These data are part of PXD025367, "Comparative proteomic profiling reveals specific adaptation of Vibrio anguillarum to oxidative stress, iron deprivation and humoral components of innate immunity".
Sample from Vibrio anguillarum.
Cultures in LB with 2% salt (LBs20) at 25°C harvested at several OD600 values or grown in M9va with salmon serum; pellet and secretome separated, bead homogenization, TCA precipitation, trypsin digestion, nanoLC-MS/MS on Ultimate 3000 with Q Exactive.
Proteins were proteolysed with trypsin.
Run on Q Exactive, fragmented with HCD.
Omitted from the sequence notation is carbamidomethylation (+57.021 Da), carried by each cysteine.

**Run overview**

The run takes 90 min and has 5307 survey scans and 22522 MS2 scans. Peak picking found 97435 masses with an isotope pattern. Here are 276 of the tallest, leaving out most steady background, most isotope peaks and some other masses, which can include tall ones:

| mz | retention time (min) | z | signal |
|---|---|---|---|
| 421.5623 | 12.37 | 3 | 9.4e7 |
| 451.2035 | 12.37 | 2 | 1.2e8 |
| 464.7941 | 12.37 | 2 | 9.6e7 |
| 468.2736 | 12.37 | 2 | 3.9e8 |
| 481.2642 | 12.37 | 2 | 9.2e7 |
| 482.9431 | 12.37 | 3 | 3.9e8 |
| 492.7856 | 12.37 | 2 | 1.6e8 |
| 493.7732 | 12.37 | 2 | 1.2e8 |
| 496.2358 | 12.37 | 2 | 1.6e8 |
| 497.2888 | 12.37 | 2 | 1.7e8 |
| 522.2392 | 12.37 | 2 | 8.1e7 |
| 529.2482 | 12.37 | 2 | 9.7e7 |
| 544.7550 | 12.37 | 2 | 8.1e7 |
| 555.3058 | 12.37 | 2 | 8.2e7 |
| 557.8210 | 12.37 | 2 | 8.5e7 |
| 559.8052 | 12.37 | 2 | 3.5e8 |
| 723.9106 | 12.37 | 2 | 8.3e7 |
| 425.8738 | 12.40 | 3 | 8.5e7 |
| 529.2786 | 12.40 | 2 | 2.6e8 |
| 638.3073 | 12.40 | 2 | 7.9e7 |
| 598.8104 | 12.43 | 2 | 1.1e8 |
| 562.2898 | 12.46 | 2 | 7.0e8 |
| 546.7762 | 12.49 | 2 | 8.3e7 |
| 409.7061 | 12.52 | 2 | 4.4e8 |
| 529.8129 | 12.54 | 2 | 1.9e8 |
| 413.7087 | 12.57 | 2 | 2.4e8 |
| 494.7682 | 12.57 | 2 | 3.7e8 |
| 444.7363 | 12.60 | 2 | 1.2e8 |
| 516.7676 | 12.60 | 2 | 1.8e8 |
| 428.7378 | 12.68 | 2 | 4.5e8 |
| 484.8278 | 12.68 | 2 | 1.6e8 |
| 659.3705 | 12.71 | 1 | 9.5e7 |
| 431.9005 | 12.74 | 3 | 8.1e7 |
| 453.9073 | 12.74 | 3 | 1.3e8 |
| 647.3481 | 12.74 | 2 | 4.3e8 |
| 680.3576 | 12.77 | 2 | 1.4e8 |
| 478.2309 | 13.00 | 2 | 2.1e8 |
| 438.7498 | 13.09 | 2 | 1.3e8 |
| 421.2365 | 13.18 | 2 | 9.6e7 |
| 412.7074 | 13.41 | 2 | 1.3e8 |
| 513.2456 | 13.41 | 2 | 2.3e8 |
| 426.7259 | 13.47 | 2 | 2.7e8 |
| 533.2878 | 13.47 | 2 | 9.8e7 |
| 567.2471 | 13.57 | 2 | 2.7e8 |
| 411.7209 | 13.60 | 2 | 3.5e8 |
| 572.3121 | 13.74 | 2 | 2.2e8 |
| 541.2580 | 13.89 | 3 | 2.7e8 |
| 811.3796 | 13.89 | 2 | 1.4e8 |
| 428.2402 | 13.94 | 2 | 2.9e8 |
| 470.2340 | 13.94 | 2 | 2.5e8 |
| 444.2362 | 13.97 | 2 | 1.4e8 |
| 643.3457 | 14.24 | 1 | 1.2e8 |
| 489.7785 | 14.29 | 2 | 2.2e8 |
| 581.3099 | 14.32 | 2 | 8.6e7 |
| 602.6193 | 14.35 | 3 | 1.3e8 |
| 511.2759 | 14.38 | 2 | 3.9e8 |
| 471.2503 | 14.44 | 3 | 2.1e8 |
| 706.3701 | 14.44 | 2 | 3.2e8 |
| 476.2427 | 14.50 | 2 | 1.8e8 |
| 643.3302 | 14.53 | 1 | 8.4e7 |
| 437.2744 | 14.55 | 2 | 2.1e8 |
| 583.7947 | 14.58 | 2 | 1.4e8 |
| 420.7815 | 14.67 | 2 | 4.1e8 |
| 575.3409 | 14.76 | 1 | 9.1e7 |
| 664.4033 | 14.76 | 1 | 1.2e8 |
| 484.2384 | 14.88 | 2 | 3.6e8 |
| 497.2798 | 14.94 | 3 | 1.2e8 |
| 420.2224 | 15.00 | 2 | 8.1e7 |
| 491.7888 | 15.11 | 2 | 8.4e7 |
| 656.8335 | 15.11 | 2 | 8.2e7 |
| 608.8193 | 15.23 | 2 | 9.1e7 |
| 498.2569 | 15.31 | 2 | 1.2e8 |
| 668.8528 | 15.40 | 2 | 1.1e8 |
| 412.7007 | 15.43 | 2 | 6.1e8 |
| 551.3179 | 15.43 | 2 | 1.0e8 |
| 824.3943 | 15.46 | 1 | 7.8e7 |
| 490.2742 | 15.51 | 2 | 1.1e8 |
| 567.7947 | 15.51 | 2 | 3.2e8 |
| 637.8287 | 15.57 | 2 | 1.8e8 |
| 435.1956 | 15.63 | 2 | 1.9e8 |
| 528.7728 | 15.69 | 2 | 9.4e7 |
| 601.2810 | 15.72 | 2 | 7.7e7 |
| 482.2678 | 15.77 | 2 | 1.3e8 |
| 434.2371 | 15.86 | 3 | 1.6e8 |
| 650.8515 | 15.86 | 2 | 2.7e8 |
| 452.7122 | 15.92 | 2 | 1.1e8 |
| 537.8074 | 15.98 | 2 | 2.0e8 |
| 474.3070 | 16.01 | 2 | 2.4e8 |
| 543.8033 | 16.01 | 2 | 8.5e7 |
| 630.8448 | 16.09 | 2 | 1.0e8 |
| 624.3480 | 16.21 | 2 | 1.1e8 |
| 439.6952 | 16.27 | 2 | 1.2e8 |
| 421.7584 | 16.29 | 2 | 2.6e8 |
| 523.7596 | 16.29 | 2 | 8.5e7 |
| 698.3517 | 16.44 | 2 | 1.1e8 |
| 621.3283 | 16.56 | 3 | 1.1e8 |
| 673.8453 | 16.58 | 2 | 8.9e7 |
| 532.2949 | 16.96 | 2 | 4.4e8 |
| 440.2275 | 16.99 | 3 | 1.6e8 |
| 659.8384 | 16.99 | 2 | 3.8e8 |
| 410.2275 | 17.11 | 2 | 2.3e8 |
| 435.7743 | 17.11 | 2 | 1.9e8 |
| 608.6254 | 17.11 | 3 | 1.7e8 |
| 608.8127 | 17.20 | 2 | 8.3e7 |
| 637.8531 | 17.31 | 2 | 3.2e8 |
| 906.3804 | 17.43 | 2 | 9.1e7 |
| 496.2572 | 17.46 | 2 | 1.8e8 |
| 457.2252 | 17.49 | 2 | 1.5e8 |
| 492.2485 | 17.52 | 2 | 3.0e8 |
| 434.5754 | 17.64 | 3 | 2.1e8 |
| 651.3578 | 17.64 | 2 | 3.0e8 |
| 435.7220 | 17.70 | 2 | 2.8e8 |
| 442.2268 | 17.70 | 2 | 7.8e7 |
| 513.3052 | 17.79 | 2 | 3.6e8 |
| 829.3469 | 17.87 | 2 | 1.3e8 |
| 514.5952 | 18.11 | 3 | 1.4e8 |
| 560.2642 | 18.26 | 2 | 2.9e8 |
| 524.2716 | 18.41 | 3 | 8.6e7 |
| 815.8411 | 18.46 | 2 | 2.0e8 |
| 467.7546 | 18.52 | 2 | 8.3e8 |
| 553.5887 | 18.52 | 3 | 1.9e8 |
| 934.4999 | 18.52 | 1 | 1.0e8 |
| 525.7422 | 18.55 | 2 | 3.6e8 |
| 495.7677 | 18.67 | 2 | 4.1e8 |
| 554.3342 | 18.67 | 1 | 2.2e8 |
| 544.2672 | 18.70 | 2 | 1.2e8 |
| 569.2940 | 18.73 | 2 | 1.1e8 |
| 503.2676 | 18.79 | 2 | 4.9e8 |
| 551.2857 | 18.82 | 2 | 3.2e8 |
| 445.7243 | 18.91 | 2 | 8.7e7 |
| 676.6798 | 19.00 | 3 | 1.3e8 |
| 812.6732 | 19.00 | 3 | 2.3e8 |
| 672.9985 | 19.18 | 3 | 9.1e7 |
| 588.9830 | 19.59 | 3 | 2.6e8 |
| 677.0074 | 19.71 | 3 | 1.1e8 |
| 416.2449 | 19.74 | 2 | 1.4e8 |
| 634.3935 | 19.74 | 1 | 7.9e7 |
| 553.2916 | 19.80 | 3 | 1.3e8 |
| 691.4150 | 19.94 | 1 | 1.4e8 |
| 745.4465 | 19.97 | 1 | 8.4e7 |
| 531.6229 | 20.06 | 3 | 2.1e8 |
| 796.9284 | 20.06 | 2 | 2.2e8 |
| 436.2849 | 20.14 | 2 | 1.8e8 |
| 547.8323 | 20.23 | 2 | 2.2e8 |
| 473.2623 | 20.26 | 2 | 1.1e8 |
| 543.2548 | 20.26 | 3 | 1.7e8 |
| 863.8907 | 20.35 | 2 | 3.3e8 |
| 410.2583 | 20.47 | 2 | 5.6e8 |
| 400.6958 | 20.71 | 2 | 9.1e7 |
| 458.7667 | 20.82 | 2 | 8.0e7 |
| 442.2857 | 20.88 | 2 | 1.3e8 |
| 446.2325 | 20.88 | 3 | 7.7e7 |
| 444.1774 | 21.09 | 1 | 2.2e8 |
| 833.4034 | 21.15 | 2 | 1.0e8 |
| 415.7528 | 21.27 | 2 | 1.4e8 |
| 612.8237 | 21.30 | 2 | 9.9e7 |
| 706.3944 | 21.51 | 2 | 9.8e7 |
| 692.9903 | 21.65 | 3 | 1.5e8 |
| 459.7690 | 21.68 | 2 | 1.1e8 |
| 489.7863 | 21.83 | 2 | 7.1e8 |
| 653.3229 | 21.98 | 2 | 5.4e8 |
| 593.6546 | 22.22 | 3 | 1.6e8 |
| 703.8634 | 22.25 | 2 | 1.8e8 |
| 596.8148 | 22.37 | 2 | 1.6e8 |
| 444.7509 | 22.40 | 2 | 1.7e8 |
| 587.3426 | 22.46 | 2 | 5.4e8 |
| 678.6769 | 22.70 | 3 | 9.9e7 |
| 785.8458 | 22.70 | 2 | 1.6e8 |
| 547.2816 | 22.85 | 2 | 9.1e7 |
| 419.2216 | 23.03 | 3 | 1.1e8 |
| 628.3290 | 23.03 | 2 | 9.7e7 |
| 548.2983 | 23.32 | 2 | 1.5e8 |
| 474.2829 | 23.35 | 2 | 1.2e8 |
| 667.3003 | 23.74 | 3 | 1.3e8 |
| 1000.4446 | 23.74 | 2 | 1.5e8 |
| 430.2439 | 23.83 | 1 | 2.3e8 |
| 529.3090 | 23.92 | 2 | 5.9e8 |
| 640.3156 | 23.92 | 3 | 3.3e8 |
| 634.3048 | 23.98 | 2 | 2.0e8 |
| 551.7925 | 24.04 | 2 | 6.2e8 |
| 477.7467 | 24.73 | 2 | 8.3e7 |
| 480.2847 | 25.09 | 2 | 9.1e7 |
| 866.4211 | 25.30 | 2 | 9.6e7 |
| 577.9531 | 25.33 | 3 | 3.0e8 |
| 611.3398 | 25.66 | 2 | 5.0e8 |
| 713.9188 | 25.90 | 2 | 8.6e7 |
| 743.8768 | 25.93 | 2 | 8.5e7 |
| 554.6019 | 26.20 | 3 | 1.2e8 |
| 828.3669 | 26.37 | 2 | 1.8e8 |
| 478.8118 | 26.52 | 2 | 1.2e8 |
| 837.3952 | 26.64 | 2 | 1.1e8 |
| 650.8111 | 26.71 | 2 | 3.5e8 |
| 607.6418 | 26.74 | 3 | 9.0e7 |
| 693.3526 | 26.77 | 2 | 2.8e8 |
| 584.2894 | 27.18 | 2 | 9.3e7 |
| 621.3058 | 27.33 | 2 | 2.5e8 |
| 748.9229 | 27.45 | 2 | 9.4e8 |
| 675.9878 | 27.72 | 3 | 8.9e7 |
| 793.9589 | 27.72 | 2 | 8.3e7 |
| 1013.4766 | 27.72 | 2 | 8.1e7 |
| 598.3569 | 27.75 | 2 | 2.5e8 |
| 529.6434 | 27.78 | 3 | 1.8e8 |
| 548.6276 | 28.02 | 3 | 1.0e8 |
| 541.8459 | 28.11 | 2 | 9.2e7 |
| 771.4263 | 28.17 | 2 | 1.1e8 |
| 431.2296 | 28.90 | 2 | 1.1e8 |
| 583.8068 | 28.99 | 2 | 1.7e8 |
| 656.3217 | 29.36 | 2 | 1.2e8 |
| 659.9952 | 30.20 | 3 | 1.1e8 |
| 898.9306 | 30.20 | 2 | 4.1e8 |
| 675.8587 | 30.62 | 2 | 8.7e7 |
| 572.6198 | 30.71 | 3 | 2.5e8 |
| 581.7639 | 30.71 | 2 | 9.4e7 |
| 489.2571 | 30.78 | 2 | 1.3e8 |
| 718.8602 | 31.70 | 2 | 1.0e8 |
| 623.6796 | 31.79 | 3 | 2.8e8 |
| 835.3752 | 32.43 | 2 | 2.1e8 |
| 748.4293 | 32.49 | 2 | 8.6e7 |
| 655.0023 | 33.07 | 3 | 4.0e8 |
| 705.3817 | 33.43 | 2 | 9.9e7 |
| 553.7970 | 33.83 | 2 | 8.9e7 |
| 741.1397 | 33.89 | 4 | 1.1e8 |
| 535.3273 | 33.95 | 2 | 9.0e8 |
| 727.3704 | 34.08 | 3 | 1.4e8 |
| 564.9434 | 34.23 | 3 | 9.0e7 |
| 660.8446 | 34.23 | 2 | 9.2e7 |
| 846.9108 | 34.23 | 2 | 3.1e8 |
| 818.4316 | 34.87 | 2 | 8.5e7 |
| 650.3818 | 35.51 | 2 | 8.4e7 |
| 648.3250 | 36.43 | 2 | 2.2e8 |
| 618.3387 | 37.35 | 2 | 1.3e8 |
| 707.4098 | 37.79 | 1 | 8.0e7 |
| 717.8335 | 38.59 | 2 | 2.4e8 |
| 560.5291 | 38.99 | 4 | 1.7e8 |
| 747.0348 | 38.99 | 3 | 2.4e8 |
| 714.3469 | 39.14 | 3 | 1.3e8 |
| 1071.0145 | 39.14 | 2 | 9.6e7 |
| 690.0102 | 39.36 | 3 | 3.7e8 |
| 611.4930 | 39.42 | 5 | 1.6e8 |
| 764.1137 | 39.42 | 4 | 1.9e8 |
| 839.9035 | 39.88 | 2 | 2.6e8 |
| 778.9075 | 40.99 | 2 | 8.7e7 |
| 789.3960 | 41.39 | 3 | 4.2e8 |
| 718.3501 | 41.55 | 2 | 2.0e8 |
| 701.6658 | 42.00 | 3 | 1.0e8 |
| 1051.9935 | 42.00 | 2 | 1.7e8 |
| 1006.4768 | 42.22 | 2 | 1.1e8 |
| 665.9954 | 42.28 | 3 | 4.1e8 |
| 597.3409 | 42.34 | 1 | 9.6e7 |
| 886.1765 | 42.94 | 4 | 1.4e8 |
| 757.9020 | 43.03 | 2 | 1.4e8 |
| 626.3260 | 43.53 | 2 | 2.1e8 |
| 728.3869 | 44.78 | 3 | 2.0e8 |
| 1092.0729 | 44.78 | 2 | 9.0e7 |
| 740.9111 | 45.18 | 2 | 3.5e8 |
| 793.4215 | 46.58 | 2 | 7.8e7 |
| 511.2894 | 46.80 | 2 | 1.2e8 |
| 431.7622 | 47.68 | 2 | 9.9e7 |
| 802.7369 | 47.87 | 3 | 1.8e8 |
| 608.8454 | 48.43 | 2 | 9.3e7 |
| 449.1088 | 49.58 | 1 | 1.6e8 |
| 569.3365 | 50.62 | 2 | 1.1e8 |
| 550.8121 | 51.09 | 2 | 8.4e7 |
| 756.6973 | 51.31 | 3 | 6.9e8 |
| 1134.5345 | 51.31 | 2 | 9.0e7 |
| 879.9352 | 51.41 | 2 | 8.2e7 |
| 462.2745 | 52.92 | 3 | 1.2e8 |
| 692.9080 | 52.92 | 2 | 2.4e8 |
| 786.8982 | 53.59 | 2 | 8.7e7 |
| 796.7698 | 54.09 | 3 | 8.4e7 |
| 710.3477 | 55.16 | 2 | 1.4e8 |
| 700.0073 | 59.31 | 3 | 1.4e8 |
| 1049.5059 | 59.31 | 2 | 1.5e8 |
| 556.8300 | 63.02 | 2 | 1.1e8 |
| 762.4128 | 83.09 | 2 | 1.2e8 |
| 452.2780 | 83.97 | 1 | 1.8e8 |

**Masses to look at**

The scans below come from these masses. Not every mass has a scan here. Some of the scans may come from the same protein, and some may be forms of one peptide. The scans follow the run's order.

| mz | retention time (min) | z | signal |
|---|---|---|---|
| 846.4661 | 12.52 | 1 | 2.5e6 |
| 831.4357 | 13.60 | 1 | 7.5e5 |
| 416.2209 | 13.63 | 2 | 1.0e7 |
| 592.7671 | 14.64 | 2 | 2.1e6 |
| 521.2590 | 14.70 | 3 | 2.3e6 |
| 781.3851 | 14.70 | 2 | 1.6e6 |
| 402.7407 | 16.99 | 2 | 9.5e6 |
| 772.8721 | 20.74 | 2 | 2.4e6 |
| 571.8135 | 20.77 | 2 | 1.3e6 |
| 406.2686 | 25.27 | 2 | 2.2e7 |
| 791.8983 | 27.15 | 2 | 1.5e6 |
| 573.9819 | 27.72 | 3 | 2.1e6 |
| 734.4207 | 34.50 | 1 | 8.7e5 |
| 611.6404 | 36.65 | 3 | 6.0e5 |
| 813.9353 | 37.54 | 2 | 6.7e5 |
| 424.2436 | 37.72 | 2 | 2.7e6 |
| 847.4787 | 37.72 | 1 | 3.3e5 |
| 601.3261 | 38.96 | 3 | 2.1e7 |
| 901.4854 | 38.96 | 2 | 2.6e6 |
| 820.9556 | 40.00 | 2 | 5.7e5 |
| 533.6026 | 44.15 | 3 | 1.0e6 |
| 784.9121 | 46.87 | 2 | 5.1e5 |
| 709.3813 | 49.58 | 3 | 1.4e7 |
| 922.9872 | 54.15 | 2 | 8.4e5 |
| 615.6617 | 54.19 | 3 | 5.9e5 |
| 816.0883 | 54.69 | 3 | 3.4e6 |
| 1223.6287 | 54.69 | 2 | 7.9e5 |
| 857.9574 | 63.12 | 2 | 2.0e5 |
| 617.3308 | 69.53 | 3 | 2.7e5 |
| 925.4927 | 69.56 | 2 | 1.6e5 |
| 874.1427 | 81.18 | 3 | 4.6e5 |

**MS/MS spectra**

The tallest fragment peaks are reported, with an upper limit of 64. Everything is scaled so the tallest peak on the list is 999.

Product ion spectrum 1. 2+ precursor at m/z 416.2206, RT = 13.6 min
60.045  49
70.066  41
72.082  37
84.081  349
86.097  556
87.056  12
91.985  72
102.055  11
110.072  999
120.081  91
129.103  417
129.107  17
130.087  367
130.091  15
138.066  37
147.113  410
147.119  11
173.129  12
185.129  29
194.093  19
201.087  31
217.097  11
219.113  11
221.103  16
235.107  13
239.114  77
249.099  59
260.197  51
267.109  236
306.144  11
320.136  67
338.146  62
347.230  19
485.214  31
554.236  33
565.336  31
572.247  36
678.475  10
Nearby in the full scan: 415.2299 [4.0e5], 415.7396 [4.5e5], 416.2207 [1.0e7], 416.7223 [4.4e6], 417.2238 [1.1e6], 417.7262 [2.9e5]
Rank 1: HEAFSLK [0.90]
Fragment annotation:
y1	147.11
y2	260.20
y3	347.23
y5	565.34
b2	267.11
b3	338.15
b4	485.21
b5	572.25
y1-H2O	129.10
y1-NH3	130.09
b2-H2O	249.10
b3-H2O	320.14
b5-H2O	554.24
a2	239.11
internal-EA	201.09
internal-FS-H2O	217.10
internal-AF	219.11
internal-FS	235.11
internal-AFS	306.14
imm(S)	60.05
imm(K-NH3)	84.08
imm(L/I)	86.10
imm(E)	102.06
imm(H)	110.07
imm(F)	120.08

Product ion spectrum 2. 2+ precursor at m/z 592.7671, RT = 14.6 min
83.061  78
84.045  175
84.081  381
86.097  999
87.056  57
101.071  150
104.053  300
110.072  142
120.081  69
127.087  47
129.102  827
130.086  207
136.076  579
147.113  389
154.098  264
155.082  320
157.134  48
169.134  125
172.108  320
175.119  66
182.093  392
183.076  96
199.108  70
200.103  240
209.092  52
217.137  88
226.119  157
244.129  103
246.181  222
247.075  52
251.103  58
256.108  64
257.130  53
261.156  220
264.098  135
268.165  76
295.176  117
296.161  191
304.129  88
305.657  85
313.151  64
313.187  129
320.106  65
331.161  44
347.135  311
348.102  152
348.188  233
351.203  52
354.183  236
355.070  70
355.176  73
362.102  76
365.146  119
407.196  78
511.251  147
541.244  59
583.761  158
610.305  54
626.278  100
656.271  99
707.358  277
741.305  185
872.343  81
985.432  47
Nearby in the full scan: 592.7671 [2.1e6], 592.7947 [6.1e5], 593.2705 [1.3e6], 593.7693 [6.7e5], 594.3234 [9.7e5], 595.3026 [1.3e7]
Rank 1: QALMDDYSNK [0.99]
Fragment annotation:
y1	147.11
y2	261.16
y3	348.19
y4	511.25
y5	626.28
y6	741.31
y7	872.34
y8	985.43
b2	200.10
b3	313.19
y1-H2O	129.10
y1-NH3	130.09
y2-NH3	244.13
y3-NH3	331.16
b2-H2O	182.09
b2-NH3	183.08
b3-H2O	295.18
b3-NH3	296.16
b5-H2O	541.24
b6-H2O	656.27
a1	101.07
a2	172.11
precursor-H2O++	583.76
internal-MD	247.08
internal-YS	251.10
internal-YSN-H2O	347.14
internal-MDD	362.10
internal-YSN	365.15
imm(Q-NH3)	84.05
imm(K-NH3)	84.08
imm(L/I)	86.10
imm(N)	87.06
imm(M)	104.05
imm(Y)	136.08

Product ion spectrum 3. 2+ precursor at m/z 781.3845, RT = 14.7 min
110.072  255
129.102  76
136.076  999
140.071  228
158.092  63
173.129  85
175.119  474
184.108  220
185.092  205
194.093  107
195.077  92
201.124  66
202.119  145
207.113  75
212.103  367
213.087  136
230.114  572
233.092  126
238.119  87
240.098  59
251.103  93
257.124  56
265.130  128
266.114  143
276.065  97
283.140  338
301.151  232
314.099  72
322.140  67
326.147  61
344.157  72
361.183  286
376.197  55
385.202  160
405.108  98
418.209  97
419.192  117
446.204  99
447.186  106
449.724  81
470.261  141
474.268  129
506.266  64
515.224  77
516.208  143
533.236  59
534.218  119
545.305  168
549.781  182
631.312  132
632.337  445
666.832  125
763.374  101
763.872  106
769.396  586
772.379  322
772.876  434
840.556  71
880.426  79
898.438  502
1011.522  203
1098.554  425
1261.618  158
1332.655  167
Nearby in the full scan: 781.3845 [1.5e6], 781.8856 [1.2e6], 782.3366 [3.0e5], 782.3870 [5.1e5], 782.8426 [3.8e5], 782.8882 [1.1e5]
Rank 1: QTAYSIEHSAIGER [0.99]
Fragment annotation:
y1	175.12
y3	361.18
y4	474.27
y5	545.31
y6	632.34
y7	769.40
y7++	385.20
y8	898.44
y8++	449.72
y9	1011.52
y9++	506.27
y10	1098.55
y10++	549.78
y11	1261.62
y11++	631.31
y12	1332.66
y12++	666.83
b2	230.11
b3	301.15
y1-NH3	158.09
y3-NH3	344.16
y7-H2O++	376.20
y8-H2O	880.43
b2-H2O	212.10
b2-NH3	213.09
b3-H2O	283.14
b4-H2O	446.20
b4-NH3	447.19
b5-H2O	533.24
b5-NH3	534.22
a2	202.12
precursor-H2O++	772.38
precursor-NH3++	772.88
internal-SI-CO	173.13
internal-SI	201.12
internal-YS-H2O	233.09
internal-YS	251.10
internal-AYS	322.14
imm(H)	110.07
imm(Y)	136.08

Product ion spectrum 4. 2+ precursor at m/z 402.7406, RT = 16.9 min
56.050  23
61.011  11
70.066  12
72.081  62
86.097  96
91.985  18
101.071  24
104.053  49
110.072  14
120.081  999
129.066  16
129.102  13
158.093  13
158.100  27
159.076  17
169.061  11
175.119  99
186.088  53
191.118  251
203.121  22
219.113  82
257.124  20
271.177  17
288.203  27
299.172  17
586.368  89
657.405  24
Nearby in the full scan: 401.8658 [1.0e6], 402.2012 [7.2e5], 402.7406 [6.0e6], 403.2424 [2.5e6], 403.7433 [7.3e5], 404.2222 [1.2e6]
Rank 1: FAGQILR [0.65]; alternatively something unlisted [0.35]
Fragment annotation:
y1	175.12
y2	288.20
y5	586.37
y6	657.41
b2	219.11
y1-NH3	158.09
y2-NH3	271.18
a2	191.12
internal-AG	129.07
internal-GQ	186.09
internal-AGQ	257.12
internal-GQI	299.17
imm(L/I)	86.10
imm(Q)	101.07
imm(F)	120.08

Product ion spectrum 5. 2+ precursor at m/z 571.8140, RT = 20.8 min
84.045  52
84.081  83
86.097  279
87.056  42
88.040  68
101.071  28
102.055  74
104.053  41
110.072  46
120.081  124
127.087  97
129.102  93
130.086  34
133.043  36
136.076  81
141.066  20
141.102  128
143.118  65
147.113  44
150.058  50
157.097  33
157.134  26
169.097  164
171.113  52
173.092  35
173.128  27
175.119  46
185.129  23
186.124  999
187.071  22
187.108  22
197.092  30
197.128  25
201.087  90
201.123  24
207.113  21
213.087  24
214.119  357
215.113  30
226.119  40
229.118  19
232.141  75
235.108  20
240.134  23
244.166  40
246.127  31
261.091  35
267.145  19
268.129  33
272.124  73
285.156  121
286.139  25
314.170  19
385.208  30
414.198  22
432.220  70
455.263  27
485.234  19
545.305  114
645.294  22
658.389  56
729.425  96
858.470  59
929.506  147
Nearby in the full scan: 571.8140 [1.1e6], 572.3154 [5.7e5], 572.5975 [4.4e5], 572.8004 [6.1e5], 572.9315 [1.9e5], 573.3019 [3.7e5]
Rank 1: NVAEAIIAERG [0.99]
Fragment annotation:
y2	232.14
y4	432.22
y5	545.31
y6	658.39
y7	729.43
y8	858.47
y9	929.51
b2	214.12
b3	285.16
b4	414.20
b5	485.23
y2-NH3	215.11
b2-NH3	197.09
b3-H2O	267.15
b3-NH3	268.13
a1	87.06
a2	186.12
internal-VA-CO	143.12
internal-AI-CO	157.13
internal-VA	171.11
internal-AE-CO	173.09
internal-AI	185.13
internal-AE	201.09
internal-AEA	272.12
internal-EAI	314.17
internal-AEAI	385.21
imm(E-H2O)	84.05
imm(L/I)	86.10
imm(E)	102.06

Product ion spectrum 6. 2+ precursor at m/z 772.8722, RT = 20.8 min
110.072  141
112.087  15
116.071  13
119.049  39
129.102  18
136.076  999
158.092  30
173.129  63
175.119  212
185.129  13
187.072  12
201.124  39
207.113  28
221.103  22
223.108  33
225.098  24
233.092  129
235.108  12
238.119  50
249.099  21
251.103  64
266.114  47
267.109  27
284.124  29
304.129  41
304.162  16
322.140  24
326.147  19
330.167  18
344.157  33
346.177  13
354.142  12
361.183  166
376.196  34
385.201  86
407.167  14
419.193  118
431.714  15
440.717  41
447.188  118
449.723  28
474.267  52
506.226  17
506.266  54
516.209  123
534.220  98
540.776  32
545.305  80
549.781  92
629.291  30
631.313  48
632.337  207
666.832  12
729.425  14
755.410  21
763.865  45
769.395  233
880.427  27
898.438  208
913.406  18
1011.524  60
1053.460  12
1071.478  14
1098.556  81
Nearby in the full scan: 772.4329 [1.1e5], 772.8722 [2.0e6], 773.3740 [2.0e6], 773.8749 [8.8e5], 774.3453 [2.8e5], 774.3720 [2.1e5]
Against scan 3, this peptide measures about 17.02 Da lighter. Shared peaks include scan 3's y8, y8++, y9, y9++, y10, y10++, y11++ and y12++. Moved by the same mass: that scan's b3 to 284.12.
Rank 1: [Gln->pyro-Glu]-QTAYSIEHSAIGER [0.99]
Fragment annotation:
y1	175.12
y2	304.16
y3	361.18
y4	474.27
y5	545.31
y6	632.34
y7	769.40
y7++	385.20
y8	898.44
y8++	449.72
y9	1011.52
y9++	506.27
y10	1098.56
y10++	549.78
y11++	631.31
y12++	666.83
b3	284.12
b4	447.19
b5	534.22
b8	913.41
b10	1071.48
y1-NH3	158.09
y3-NH3	344.16
y7-H2O++	376.20
y8-H2O	880.43
y8-H2O++	440.72
y10-H2O++	540.78
b3-H2O	266.11
b5-H2O	516.21
b6-H2O	629.29
b10-H2O	1053.46
a4	419.19
a5	506.23
precursor-H2O++	763.87
internal-SI-CO	173.13
internal-AI	185.13
internal-GE	187.07
internal-SI	201.12
internal-AY-CO	207.11
internal-YS-CO	223.11
internal-HS	225.10
internal-YS-H2O	233.09
internal-AY	235.11
internal-EH-H2O	249.10
internal-YS	251.10
internal-EH	267.11
internal-AYS-H2O	304.13
internal-AYS	322.14
internal-SIE	330.17
internal-EHS	354.14
imm(H)	110.07
imm(R-NH3)	112.09
imm(Y)	136.08

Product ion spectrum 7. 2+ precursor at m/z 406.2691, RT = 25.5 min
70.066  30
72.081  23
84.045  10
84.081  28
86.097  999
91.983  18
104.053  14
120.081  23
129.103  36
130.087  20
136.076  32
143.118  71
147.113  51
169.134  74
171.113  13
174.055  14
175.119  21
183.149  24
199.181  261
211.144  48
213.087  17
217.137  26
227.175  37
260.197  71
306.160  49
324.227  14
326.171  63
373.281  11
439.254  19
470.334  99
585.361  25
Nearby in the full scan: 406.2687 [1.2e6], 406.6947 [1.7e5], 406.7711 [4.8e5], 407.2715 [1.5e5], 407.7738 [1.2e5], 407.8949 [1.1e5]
Rank 1: LIDPLLK [0.80]; alternatively something unlisted [0.20]
Fragment annotation:
y1	147.11
y2	260.20
y3	373.28
y4	470.33
y5	585.36
b2	227.18
b4	439.25
y1-H2O	129.10
y1-NH3	130.09
a2	199.18
internal-PL-CO	183.15
internal-PL	211.14
internal-DP	213.09
internal-PLL	324.23
internal-IDP	326.17
imm(P)	70.07
imm(K-NH3)	84.08
imm(L/I)	86.10

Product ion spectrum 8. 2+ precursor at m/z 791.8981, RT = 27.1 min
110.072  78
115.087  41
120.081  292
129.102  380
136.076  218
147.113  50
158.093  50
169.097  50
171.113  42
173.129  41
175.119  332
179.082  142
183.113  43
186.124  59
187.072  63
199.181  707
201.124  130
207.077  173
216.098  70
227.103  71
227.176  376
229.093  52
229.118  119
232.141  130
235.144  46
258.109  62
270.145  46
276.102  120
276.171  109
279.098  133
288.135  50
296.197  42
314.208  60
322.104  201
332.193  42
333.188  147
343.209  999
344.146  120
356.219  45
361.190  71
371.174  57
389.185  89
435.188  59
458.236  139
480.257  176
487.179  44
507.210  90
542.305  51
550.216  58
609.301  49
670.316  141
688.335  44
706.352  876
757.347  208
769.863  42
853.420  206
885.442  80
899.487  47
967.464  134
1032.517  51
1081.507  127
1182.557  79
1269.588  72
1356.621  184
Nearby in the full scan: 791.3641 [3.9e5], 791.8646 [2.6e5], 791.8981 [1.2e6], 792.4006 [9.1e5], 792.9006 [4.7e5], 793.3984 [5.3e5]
Rank 1: ILSSTNNFPEFTGR [0.99]
Fragment annotation:
y1	175.12
y2	232.14
y3	333.19
y4	480.26
y5	609.30
y6	706.35
y7	853.42
y8	967.46
y9	1081.51
y10	1182.56
y11	1269.59
y12	1356.62
b2	227.18
b3	314.21
y1-NH3	158.09
b3-H2O	296.20
a2	199.18
internal-LS-CO	173.13
internal-LS-H2O	183.11
internal-LS	201.12
internal-TN	216.10
internal-PE	227.10
internal-NN	229.09
internal-EFTG	435.19
imm(F)	120.08

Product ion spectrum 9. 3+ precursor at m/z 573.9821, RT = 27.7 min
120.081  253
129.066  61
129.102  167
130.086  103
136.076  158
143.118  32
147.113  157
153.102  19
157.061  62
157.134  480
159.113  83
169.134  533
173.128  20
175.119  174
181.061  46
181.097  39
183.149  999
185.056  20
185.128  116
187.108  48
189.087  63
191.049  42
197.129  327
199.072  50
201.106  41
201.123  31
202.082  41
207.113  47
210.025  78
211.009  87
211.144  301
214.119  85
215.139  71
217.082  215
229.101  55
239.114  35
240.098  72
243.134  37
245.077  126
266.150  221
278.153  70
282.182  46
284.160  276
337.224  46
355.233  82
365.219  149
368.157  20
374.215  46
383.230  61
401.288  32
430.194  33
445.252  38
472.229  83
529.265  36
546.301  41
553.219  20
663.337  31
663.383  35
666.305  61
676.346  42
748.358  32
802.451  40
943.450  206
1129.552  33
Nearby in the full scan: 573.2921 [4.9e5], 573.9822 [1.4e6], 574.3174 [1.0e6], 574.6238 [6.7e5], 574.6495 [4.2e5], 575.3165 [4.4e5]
Rank 1: none found

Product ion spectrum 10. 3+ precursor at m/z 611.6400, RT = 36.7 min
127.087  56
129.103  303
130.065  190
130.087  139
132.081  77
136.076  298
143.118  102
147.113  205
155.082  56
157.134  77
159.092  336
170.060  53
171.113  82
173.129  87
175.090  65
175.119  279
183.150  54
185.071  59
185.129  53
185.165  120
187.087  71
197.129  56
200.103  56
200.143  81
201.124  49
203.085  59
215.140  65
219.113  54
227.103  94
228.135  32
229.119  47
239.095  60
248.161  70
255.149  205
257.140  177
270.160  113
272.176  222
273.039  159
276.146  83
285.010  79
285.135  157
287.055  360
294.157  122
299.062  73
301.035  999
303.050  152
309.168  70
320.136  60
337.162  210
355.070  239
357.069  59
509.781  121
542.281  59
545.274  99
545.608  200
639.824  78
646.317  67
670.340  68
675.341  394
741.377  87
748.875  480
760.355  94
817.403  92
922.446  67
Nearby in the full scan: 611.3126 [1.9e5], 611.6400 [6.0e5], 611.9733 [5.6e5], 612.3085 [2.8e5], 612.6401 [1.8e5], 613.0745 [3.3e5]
Rank 1: [Carbamyl]-GVHFAMEFLAQNNRR [0.35]; alternatively something unlisted [0.65]
Fragment annotation:
y1	175.12
y8++	509.78
y10++	639.82
y11++	675.34
y12++	748.88
y13++	817.40
y13+++	545.27
b2	200.10
b3	337.16
y4-NH3	542.28
y5-NH3	670.34
y6-NH3	741.38
a3	309.17

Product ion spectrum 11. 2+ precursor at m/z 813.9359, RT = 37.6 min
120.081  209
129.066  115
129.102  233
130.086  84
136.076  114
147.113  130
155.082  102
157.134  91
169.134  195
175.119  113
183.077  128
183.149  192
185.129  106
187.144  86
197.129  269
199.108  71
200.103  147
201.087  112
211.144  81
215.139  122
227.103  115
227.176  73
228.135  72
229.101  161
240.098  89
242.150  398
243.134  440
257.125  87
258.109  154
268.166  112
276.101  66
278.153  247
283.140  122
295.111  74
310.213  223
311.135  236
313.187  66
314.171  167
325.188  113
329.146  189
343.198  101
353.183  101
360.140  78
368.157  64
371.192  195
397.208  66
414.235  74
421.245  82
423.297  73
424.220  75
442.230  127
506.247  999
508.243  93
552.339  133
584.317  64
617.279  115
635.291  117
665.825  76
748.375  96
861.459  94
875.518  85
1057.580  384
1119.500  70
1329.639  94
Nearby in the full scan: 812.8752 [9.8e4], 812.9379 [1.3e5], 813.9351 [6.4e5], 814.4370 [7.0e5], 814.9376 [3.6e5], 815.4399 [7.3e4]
Rank 1: GALEAQPVLLEPMMK [0.99]
Fragment annotation:
y1	147.11
y2	278.15
y4	506.25
y5	635.29
y6	748.38
y7	861.46
y9	1057.58
b2	129.07
b3	242.15
b4	371.19
b5	442.23
y1-H2O	129.10
y1-NH3	130.09
y5-H2O	617.28
y10-H2O++	584.32
b4-H2O	353.18
b5-H2O	424.22
a4	343.20
a5	414.24
internal-PVL	310.21
internal-EAQ-H2O	311.14
internal-ALE	314.17
internal-QPV	325.19
internal-EAQ	329.15
internal-PMM	360.14
internal-PVLL	423.30
internal-PVLLE	552.34

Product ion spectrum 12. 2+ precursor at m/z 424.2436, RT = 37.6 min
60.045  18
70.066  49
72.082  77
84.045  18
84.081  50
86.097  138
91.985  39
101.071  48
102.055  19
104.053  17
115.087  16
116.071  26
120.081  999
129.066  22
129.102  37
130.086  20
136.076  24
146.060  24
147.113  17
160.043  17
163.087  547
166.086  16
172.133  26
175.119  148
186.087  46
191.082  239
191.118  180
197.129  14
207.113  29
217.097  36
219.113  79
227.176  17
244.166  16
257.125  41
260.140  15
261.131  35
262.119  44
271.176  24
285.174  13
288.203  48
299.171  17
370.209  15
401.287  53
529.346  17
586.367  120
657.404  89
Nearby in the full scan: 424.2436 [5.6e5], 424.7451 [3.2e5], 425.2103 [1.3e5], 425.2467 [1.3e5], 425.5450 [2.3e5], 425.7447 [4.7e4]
Rank 1: [Carbamyl]-FAGQILR [0.90]
Fragment annotation:
y1	175.12
y2	288.20
y3	401.29
y4	529.35
y5	586.37
y6	657.40
b1	191.08
b2	262.12
y2-NH3	271.18
y5-NH3++	285.17
a1	163.09
internal-AG	129.07
internal-GQ	186.09
internal-IL	227.18
internal-AGQ	257.13
internal-GQI	299.17
internal-AGQI	370.21
imm(Q-NH3)	84.05
imm(L/I)	86.10
imm(Q)	101.07
imm(F)	120.08

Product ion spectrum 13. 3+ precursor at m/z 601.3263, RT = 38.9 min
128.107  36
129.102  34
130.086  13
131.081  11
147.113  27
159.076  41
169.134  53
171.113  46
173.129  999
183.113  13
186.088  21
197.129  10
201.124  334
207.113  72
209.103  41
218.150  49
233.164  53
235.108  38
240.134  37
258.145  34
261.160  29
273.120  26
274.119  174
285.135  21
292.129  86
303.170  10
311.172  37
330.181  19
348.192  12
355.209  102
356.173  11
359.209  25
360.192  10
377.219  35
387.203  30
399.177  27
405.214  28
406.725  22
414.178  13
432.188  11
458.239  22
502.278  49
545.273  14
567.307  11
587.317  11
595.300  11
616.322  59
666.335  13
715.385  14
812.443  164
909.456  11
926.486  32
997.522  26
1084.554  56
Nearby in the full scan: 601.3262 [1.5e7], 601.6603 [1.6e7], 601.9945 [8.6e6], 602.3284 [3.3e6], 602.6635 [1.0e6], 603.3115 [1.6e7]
Rank 1: SLIGSFLSANPVNFHAK [0.99]
Fragment annotation:
y1	147.11
y2	218.15
y3	355.21
y4	502.28
y5	616.32
y6	715.39
y7	812.44
y7++	406.73
y8	926.49
y9	997.52
y10	1084.55
b2	201.12
y1-H2O	129.10
y1-NH3	130.09
y8-NH3	909.46
b2-H2O	183.11
b6-H2O	587.32
a2	173.13
internal-SA-CO	131.08
internal-SA	159.08
internal-PV-CO	169.13
internal-IG	171.11
internal-AN	186.09
internal-PV	197.13
internal-SF-CO	207.11
internal-HA	209.10
internal-FL-CO	233.16
internal-SF	235.11
internal-IGS-H2O	240.13
internal-IGS	258.15
internal-FL	261.16
internal-SAN	273.12
internal-GSF-H2O	274.12
internal-FH	285.14
internal-GSF	292.13
internal-NPV	311.17
internal-SFL-H2O	330.18
internal-SFL	348.19
internal-FHA	356.17
internal-NFH	399.18
internal-IGSF	405.21
internal-PVNF	458.24
internal-PVNFH	595.30
internal-PVNFHA	666.34

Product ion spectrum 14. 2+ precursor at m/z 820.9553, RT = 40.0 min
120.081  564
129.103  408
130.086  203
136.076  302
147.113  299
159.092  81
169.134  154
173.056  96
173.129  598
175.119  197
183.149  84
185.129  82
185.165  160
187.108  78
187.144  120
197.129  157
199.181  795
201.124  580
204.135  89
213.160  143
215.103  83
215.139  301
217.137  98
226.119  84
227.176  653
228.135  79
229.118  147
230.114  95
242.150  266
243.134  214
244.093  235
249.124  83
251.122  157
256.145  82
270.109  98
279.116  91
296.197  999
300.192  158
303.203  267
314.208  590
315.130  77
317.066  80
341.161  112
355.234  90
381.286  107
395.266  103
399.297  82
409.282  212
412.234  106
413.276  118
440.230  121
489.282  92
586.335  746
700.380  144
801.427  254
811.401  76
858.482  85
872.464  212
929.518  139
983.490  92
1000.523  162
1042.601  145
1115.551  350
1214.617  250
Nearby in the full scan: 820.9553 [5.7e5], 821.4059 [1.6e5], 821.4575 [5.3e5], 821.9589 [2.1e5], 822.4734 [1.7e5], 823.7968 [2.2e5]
Rank 1: LLSIVDQATNPWGVK [0.99]
Fragment annotation:
y1	147.11
y3	303.20
y4	489.28
y5	586.34
y6	700.38
y7	801.43
y8	872.46
y9	1000.52
y10	1115.55
y11	1214.62
b2	227.18
b3	314.21
y1-H2O	129.10
y1-NH3	130.09
y9-NH3	983.49
b3-H2O	296.20
b4-H2O	409.28
a2	199.18
internal-LS-CO	173.13
internal-IV-CO	185.17
internal-VD-CO	187.11
internal-LS	201.12
internal-IV	213.16
internal-VD	215.10
internal-DQ	244.09
internal-SIV	300.19
internal-DQA	315.13
internal-PWG	341.16
internal-LSIV	413.28
internal-PWGV	440.23
imm(W)	159.09

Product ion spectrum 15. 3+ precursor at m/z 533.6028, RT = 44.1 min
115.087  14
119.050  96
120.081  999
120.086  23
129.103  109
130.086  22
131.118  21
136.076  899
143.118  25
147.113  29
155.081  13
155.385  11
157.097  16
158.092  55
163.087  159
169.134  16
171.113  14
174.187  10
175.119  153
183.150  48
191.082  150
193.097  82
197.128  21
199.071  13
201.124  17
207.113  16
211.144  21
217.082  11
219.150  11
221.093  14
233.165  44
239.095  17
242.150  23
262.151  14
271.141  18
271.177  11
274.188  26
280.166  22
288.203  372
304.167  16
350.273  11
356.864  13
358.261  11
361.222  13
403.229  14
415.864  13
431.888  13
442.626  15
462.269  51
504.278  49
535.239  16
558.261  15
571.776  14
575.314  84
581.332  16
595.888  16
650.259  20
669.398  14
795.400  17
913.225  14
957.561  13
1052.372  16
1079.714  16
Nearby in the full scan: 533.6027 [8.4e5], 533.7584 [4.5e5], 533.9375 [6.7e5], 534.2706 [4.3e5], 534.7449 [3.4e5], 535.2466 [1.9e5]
Rank 1: VPLSEMFGYATDLR [0.99]
Fragment annotation:
y1	175.12
y2	288.20
y3	403.23
y4	504.28
y5	575.31
y7	795.40
b2	197.13
y1-NH3	158.09
y2-NH3	271.18
a2	169.13
internal-PL-CO	183.15
internal-GY-CO	193.10
internal-SE-H2O	199.07
internal-LS	201.12
internal-PL	211.14
internal-SE	217.08
internal-GY	221.09
internal-PLSEM	558.26
imm(F)	120.08
imm(Y)	136.08

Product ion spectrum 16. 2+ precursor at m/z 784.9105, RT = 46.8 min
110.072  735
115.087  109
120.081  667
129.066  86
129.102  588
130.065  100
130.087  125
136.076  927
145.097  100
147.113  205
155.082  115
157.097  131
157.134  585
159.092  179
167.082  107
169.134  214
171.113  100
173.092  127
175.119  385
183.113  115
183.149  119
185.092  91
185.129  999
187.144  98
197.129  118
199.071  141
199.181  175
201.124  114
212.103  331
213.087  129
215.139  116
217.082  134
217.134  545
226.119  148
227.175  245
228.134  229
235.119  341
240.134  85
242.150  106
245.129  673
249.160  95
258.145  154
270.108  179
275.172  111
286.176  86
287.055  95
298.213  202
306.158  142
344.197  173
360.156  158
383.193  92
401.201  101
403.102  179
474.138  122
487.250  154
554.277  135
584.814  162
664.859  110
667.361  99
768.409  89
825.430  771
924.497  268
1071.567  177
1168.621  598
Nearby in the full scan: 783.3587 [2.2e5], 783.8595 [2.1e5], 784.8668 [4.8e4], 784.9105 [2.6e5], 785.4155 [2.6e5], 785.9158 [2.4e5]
Rank 1: IATDPFVGTLTFMR [0.99]
Fragment annotation:
y1	175.12
y2	306.16
y4	554.28
y5	667.36
y6	768.41
y7	825.43
y8	924.50
y9	1071.57
y10	1168.62
y10++	584.81
b2	185.13
b3	286.18
b4	401.20
b4-H2O	383.19
a2	157.13
internal-VGT-H2O	240.13
internal-VGT	258.15
internal-PFV	344.20
internal-DPF	360.16
imm(F)	120.08

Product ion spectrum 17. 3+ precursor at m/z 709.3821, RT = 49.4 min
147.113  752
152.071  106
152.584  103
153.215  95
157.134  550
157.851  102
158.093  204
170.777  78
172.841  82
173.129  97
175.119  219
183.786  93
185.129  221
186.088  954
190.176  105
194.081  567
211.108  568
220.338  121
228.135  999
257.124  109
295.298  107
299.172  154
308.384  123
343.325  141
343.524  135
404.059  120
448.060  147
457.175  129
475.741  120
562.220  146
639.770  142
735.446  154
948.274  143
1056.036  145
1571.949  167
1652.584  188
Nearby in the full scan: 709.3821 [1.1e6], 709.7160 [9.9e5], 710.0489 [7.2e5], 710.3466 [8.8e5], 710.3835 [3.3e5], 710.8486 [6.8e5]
Rank 1: no reliable match

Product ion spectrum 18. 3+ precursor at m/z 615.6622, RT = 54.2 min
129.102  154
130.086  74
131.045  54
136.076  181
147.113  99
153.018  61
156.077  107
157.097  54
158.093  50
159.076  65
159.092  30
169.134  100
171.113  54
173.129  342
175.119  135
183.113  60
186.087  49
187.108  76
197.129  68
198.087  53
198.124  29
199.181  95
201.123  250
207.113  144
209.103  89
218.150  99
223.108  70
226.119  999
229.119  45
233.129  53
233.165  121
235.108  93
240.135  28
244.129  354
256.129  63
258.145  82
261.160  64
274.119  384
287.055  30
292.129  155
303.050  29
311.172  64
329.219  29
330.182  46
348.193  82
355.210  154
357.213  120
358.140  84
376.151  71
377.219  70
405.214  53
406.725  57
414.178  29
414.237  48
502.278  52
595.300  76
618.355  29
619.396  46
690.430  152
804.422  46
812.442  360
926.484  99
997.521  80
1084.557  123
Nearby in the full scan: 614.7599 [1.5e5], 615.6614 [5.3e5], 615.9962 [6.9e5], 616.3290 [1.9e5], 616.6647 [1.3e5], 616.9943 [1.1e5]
Relative to scan 13, this peptide measures about 43.01 Da heavier. Recurring here: that scan's y2, y3, y4, y7, y7++, y8, y9 and y10. Shifted by that mass: scan 13's b2 to 244.13.
Rank 1: [Carbamyl]-SLIGSFLSANPVNFHAK [0.90]
Fragment annotation:
y1	147.11
y2	218.15
y3	355.21
y4	502.28
y7	812.44
y7++	406.73
y8	926.48
y9	997.52
y10	1084.56
b1	131.05
b2	244.13
b3	357.21
b4	414.24
y1-H2O	129.10
y1-NH3	130.09
y2-NH3	201.12
b2-H2O	226.12
a3	329.22
internal-AN-CO	158.09
internal-SA	159.08
internal-PV-CO	169.13
internal-IG	171.11
internal-AN	186.09
internal-PV	197.13
internal-SF-CO	207.11
internal-HA	209.10
internal-FL-CO	233.17
internal-SF	235.11
internal-IGS-H2O	240.14
internal-IGS	258.15
internal-FL	261.16
internal-GSF-H2O	274.12
internal-GSF	292.13
internal-NPV	311.17
internal-SFL-H2O	330.18
internal-SFL	348.19
internal-IGSF	405.21
internal-PVNFH	595.30

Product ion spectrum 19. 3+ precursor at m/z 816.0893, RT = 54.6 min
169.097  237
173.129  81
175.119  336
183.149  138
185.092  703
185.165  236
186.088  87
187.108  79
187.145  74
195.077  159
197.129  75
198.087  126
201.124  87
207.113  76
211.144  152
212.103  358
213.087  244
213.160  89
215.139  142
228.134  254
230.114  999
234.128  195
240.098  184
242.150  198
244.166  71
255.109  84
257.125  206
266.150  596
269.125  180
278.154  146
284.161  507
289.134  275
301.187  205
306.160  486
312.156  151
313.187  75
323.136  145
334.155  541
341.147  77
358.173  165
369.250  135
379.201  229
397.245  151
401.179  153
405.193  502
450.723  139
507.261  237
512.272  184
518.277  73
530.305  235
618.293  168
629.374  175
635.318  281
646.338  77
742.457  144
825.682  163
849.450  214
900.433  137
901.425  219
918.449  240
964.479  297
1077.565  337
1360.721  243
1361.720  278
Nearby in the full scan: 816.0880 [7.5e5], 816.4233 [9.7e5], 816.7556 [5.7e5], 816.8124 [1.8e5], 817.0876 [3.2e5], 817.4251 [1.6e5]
Rank 1: WFALQGTNPAPSVLDTIQQTMK [0.99]
Fragment annotation:
y2	278.15
y3	379.20
y4	507.26
y5	635.32
y7	849.45
y8	964.48
y9	1077.57
y12	1360.72
b2	334.16
b3	405.19
b4	518.28
b5	646.34
b8	918.45
y5-NH3	618.29
b8-H2O	900.43
b8-NH3	901.43
a2	306.16
internal-PAP	266.15
internal-PSV	284.16
internal-ALQ	313.19
internal-QQT	358.17
internal-PSVL	397.25
internal-QGTN	401.18
internal-PSVLD	512.27
y12 isotope	1361.72

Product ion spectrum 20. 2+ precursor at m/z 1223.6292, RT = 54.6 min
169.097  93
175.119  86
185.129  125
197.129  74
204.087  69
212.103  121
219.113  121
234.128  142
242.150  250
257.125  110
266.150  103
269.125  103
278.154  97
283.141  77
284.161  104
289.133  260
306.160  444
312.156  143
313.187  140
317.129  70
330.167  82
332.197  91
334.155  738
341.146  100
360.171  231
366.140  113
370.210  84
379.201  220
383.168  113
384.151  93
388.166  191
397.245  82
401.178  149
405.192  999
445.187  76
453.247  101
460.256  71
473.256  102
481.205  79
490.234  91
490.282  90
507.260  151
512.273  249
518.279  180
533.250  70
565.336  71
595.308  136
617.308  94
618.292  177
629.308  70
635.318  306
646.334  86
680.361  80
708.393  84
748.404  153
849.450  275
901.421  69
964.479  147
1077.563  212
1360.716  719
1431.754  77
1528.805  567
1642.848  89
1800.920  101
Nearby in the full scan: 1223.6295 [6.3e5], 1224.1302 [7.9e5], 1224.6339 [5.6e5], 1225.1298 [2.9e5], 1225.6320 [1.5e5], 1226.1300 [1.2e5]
The same neutral mass as scan 19, in a different charge state and at about the same time. Recurring here: that scan's y2, y3, y4, y5, y7, y8, y9 and y12.
Rank 1: WFALQGTNPAPSVLDTIQQTMK [0.99]
Fragment annotation:
y2	278.15
y3	379.20
y4	507.26
y5	635.32
y6	748.40
y7	849.45
y8	964.48
y9	1077.56
y12	1360.72
y13	1431.75
y14	1528.81
y15	1642.85
y17	1800.92
b2	334.16
b3	405.19
b4	518.28
b5	646.33
y4-NH3	490.23
y5-H2O	617.31
y5-NH3	618.29
b5-NH3	629.31
b8-NH3	901.42
a2	306.16
a4	490.28
internal-PA	169.10
internal-AL	185.13
internal-NP	212.10
internal-FA	219.11
internal-LQ	242.15
internal-QQ	257.13
internal-PAP	266.15
internal-NPA	283.14
internal-PSV	284.16
internal-LDT-H2O	312.16
internal-ALQ	313.19
internal-LDT	330.17
internal-FAL	332.20
internal-IQQ	370.21
internal-PSVL	397.25
internal-QGTN	401.18
internal-FALQ	460.26
internal-PSVLD	512.27
internal-PAPSVL	565.34

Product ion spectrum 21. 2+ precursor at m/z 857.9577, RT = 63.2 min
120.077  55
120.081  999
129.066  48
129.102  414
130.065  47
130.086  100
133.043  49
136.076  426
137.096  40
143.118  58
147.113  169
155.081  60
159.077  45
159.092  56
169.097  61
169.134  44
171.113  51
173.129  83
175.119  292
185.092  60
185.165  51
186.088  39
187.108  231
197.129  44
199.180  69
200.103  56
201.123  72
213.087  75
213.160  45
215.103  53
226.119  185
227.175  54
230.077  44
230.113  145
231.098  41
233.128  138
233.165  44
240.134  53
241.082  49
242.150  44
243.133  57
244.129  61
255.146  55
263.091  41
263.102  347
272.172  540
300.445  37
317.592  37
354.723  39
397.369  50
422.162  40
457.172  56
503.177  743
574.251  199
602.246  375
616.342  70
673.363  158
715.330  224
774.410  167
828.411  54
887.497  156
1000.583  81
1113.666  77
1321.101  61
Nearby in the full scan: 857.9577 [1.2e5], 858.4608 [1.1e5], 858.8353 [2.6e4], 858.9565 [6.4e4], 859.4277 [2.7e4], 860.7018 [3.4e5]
Rank 1: [Gln->pyro-Glu]-QEFDVILLTGGSTVPR [0.99]
Fragment annotation:
y1	175.12
y2	272.17
y6	616.34
y7	673.36
y8	774.41
y9	887.50
y10	1000.58
y11	1113.67
b2	241.08
b4	503.18
b5	602.25
b6	715.33
b7	828.41
y2-NH3	255.15
a2	213.09
a5	574.25
internal-TG	159.08
internal-VP-CO	169.13
internal-TV-CO	173.13
internal-VI-CO	185.17
internal-DV-CO	187.11
internal-VP	197.13
internal-IL-CO	199.18
internal-TV	201.12
internal-VI	213.16
internal-DV	215.10
internal-IL	227.18
internal-FD	263.10
imm(F)	120.08

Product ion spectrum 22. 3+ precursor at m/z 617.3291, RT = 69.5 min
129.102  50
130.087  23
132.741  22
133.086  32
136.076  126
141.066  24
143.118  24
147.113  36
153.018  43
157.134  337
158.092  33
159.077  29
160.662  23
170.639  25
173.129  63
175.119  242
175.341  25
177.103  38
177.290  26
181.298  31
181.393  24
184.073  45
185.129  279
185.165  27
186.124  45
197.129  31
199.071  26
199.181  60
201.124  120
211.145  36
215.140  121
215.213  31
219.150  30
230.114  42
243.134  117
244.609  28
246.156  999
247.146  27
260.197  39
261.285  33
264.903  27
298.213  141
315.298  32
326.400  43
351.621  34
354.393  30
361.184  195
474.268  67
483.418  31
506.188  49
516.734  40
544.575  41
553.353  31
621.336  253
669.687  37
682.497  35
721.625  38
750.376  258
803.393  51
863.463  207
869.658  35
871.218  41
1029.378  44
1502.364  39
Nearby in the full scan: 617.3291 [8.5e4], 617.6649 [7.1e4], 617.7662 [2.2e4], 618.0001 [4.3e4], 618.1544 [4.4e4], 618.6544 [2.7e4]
Rank 1: ALLAGFDDAIIEFIDAR [0.99]
Fragment annotation:
y1	175.12
y2	246.16
y3	361.18
y4	474.27
y5	621.34
y6	750.38
y7	863.46
b2	185.13
b3	298.21
b8	803.39
y1-NH3	158.09
a2	157.13
internal-IE-CO	215.14
internal-IE	243.13

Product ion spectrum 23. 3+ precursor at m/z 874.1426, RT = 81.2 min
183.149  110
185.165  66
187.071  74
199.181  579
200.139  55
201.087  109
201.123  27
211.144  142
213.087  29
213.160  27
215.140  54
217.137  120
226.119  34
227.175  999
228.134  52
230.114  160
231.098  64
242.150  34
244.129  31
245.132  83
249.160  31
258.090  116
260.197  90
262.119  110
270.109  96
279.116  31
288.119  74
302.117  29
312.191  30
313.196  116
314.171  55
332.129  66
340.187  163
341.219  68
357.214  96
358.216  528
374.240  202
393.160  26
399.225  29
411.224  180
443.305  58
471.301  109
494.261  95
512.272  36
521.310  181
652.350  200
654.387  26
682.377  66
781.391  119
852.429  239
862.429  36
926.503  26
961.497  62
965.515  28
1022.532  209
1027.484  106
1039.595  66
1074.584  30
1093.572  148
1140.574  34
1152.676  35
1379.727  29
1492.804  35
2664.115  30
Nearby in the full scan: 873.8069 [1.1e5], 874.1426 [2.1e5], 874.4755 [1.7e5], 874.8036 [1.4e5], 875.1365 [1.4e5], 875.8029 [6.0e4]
Rank 1: IIMLPLEATGLMGSVAGIAEMFNLK picked at isotope +1 [0.99]
Fragment annotation:
y2	260.20
y3	374.24
y4	521.31
y5	652.35
y6	781.39
y7	852.43
y8	965.52
y9	1022.53
y10	1093.57
b2	227.18
b3	358.22
b4	471.30
b10	1039.60
b11	1152.68
y3-NH3	357.21
a2	199.18
a4	443.31
internal-LP-CO	183.15
internal-NL-CO	200.14
internal-EA	201.09
internal-LP	211.14
internal-IM-CO	217.14
internal-GSV-H2O	226.12
internal-NL	228.13
internal-ATG	230.11
internal-AGI	242.15
internal-GSV	244.13
internal-IM	245.13
internal-FN	262.12
internal-MF	279.12
internal-LEA	314.17
internal-AEM	332.13
internal-PLE	340.19
internal-VAGI	341.22
internal-MFN	393.16
internal-PLEA	411.22
internal-PLEAT	512.27

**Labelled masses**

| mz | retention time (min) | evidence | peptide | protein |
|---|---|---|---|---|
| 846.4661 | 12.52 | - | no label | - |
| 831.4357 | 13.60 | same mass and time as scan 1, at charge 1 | HEAFSLK | Aminopeptidase N (A0AAW4AYD5) |
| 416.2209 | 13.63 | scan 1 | HEAFSLK | Aminopeptidase N (A0AAW4AYD5) |
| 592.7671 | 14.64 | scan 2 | QALMDDYSNK | Aminopeptidase N (A0AAW4AYD5) |
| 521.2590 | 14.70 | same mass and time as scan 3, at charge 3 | QTAYSIEHSAIGER | Aminopeptidase N (A0AAW4AYD5) |
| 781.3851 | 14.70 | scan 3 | QTAYSIEHSAIGER | Aminopeptidase N (A0AAW4AYD5) |
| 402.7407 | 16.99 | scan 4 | FAGQILR (uncertain) | Aminopeptidase N (A0AAW4AYD5), if the peptide is right |
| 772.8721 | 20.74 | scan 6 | [Gln->pyro-Glu]-QTAYSIEHSAIGER | Aminopeptidase N (A0AAW4AYD5) |
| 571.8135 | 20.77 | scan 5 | NVAEAIIAERG | fusA |
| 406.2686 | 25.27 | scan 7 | LIDPLLK (uncertain) | Aminopeptidase N (A0AAW4AYD5), if the peptide is right |
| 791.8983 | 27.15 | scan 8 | ILSSTNNFPEFTGR | Glutamate synthase subunit beta (A0ABR9Z283) |
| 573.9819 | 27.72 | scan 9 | no label | - |
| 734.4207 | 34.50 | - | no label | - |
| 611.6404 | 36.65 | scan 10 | [Carbamyl]-GVHFAMEFLAQNNRR (only a guess) | Glutamate synthase subunit beta (A0ABR9Z283), if the peptide is right |
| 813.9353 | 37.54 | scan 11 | GALEAQPVLLEPMMK | fusA |
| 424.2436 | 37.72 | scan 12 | [Carbamyl]-FAGQILR | Aminopeptidase N (A0AAW4AYD5) |
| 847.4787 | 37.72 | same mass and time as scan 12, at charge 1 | [Carbamyl]-FAGQILR | Aminopeptidase N (A0AAW4AYD5) |
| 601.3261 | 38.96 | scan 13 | SLIGSFLSANPVNFHAK | Aminopeptidase N (A0AAW4AYD5) |
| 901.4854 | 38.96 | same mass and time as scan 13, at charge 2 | SLIGSFLSANPVNFHAK | Aminopeptidase N (A0AAW4AYD5) |
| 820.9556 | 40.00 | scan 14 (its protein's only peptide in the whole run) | LLSIVDQATNPWGVK | Protein QmcA (A0ABD4QVE9) (rests on one peptide) |
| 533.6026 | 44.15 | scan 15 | VPLSEMFGYATDLR | fusA |
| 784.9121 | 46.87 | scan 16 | IATDPFVGTLTFMR | fusA |
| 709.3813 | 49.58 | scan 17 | no label | - |
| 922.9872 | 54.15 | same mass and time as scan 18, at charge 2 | [Carbamyl]-SLIGSFLSANPVNFHAK | Aminopeptidase N (A0AAW4AYD5) |
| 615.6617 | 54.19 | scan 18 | [Carbamyl]-SLIGSFLSANPVNFHAK | Aminopeptidase N (A0AAW4AYD5) |
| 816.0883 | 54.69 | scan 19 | WFALQGTNPAPSVLDTIQQTMK | Aminopeptidase N (A0AAW4AYD5) |
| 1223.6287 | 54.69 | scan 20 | WFALQGTNPAPSVLDTIQQTMK | Aminopeptidase N (A0AAW4AYD5) |
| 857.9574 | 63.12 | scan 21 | [Gln->pyro-Glu]-QEFDVILLTGGSTVPR | Glutamate synthase subunit beta (A0ABR9Z283) |
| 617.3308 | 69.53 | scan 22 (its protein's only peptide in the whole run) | ALLAGFDDAIIEFIDAR | YicC family protein (A0AAW4BCV2) (rests on one peptide) |
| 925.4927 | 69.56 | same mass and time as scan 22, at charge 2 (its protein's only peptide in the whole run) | ALLAGFDDAIIEFIDAR | YicC family protein (A0AAW4BCV2) (rests on one peptide) |
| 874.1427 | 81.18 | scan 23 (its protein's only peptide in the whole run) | IIMLPLEATGLMGSVAGIAEMFNLK picked at isotope +1 | Protein QmcA (A0ABD4QVE9) (rests on one peptide) |

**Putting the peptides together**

- Scans 1, 2, 3, 6, 12, 13, 18, 19 and 20: 6 peptides of Aminopeptidase N (EAY07_11180, A0AAW4AYD5). These scans cover residues 664-677, 726-735, 746-774, 781-797 and 804-810 of its 868 residues. Scans 4 and 7 may belong here too.
- Scans 5, 11, 15 and 16: 4 peptides of Elongation factor G (fusA, A0A191W126). These scans cover residues 322-335, 598-612, 653-666 and 688-698 of its 698 residues.
- Scans 8 and 21: 2 peptides of Glutamate synthase subunit beta (EAY46_05665, A0ABR9Z283). These scans cover residues 83-96 and 228-243 of its 489 residues. Scan 10 may belong here too.
- Scans 14 and 23: 2 peptides of Protein QmcA (PL14_10575, A0ABD4QVE9). These scans cover residues 143-157 and 278-302 of its 307 residues.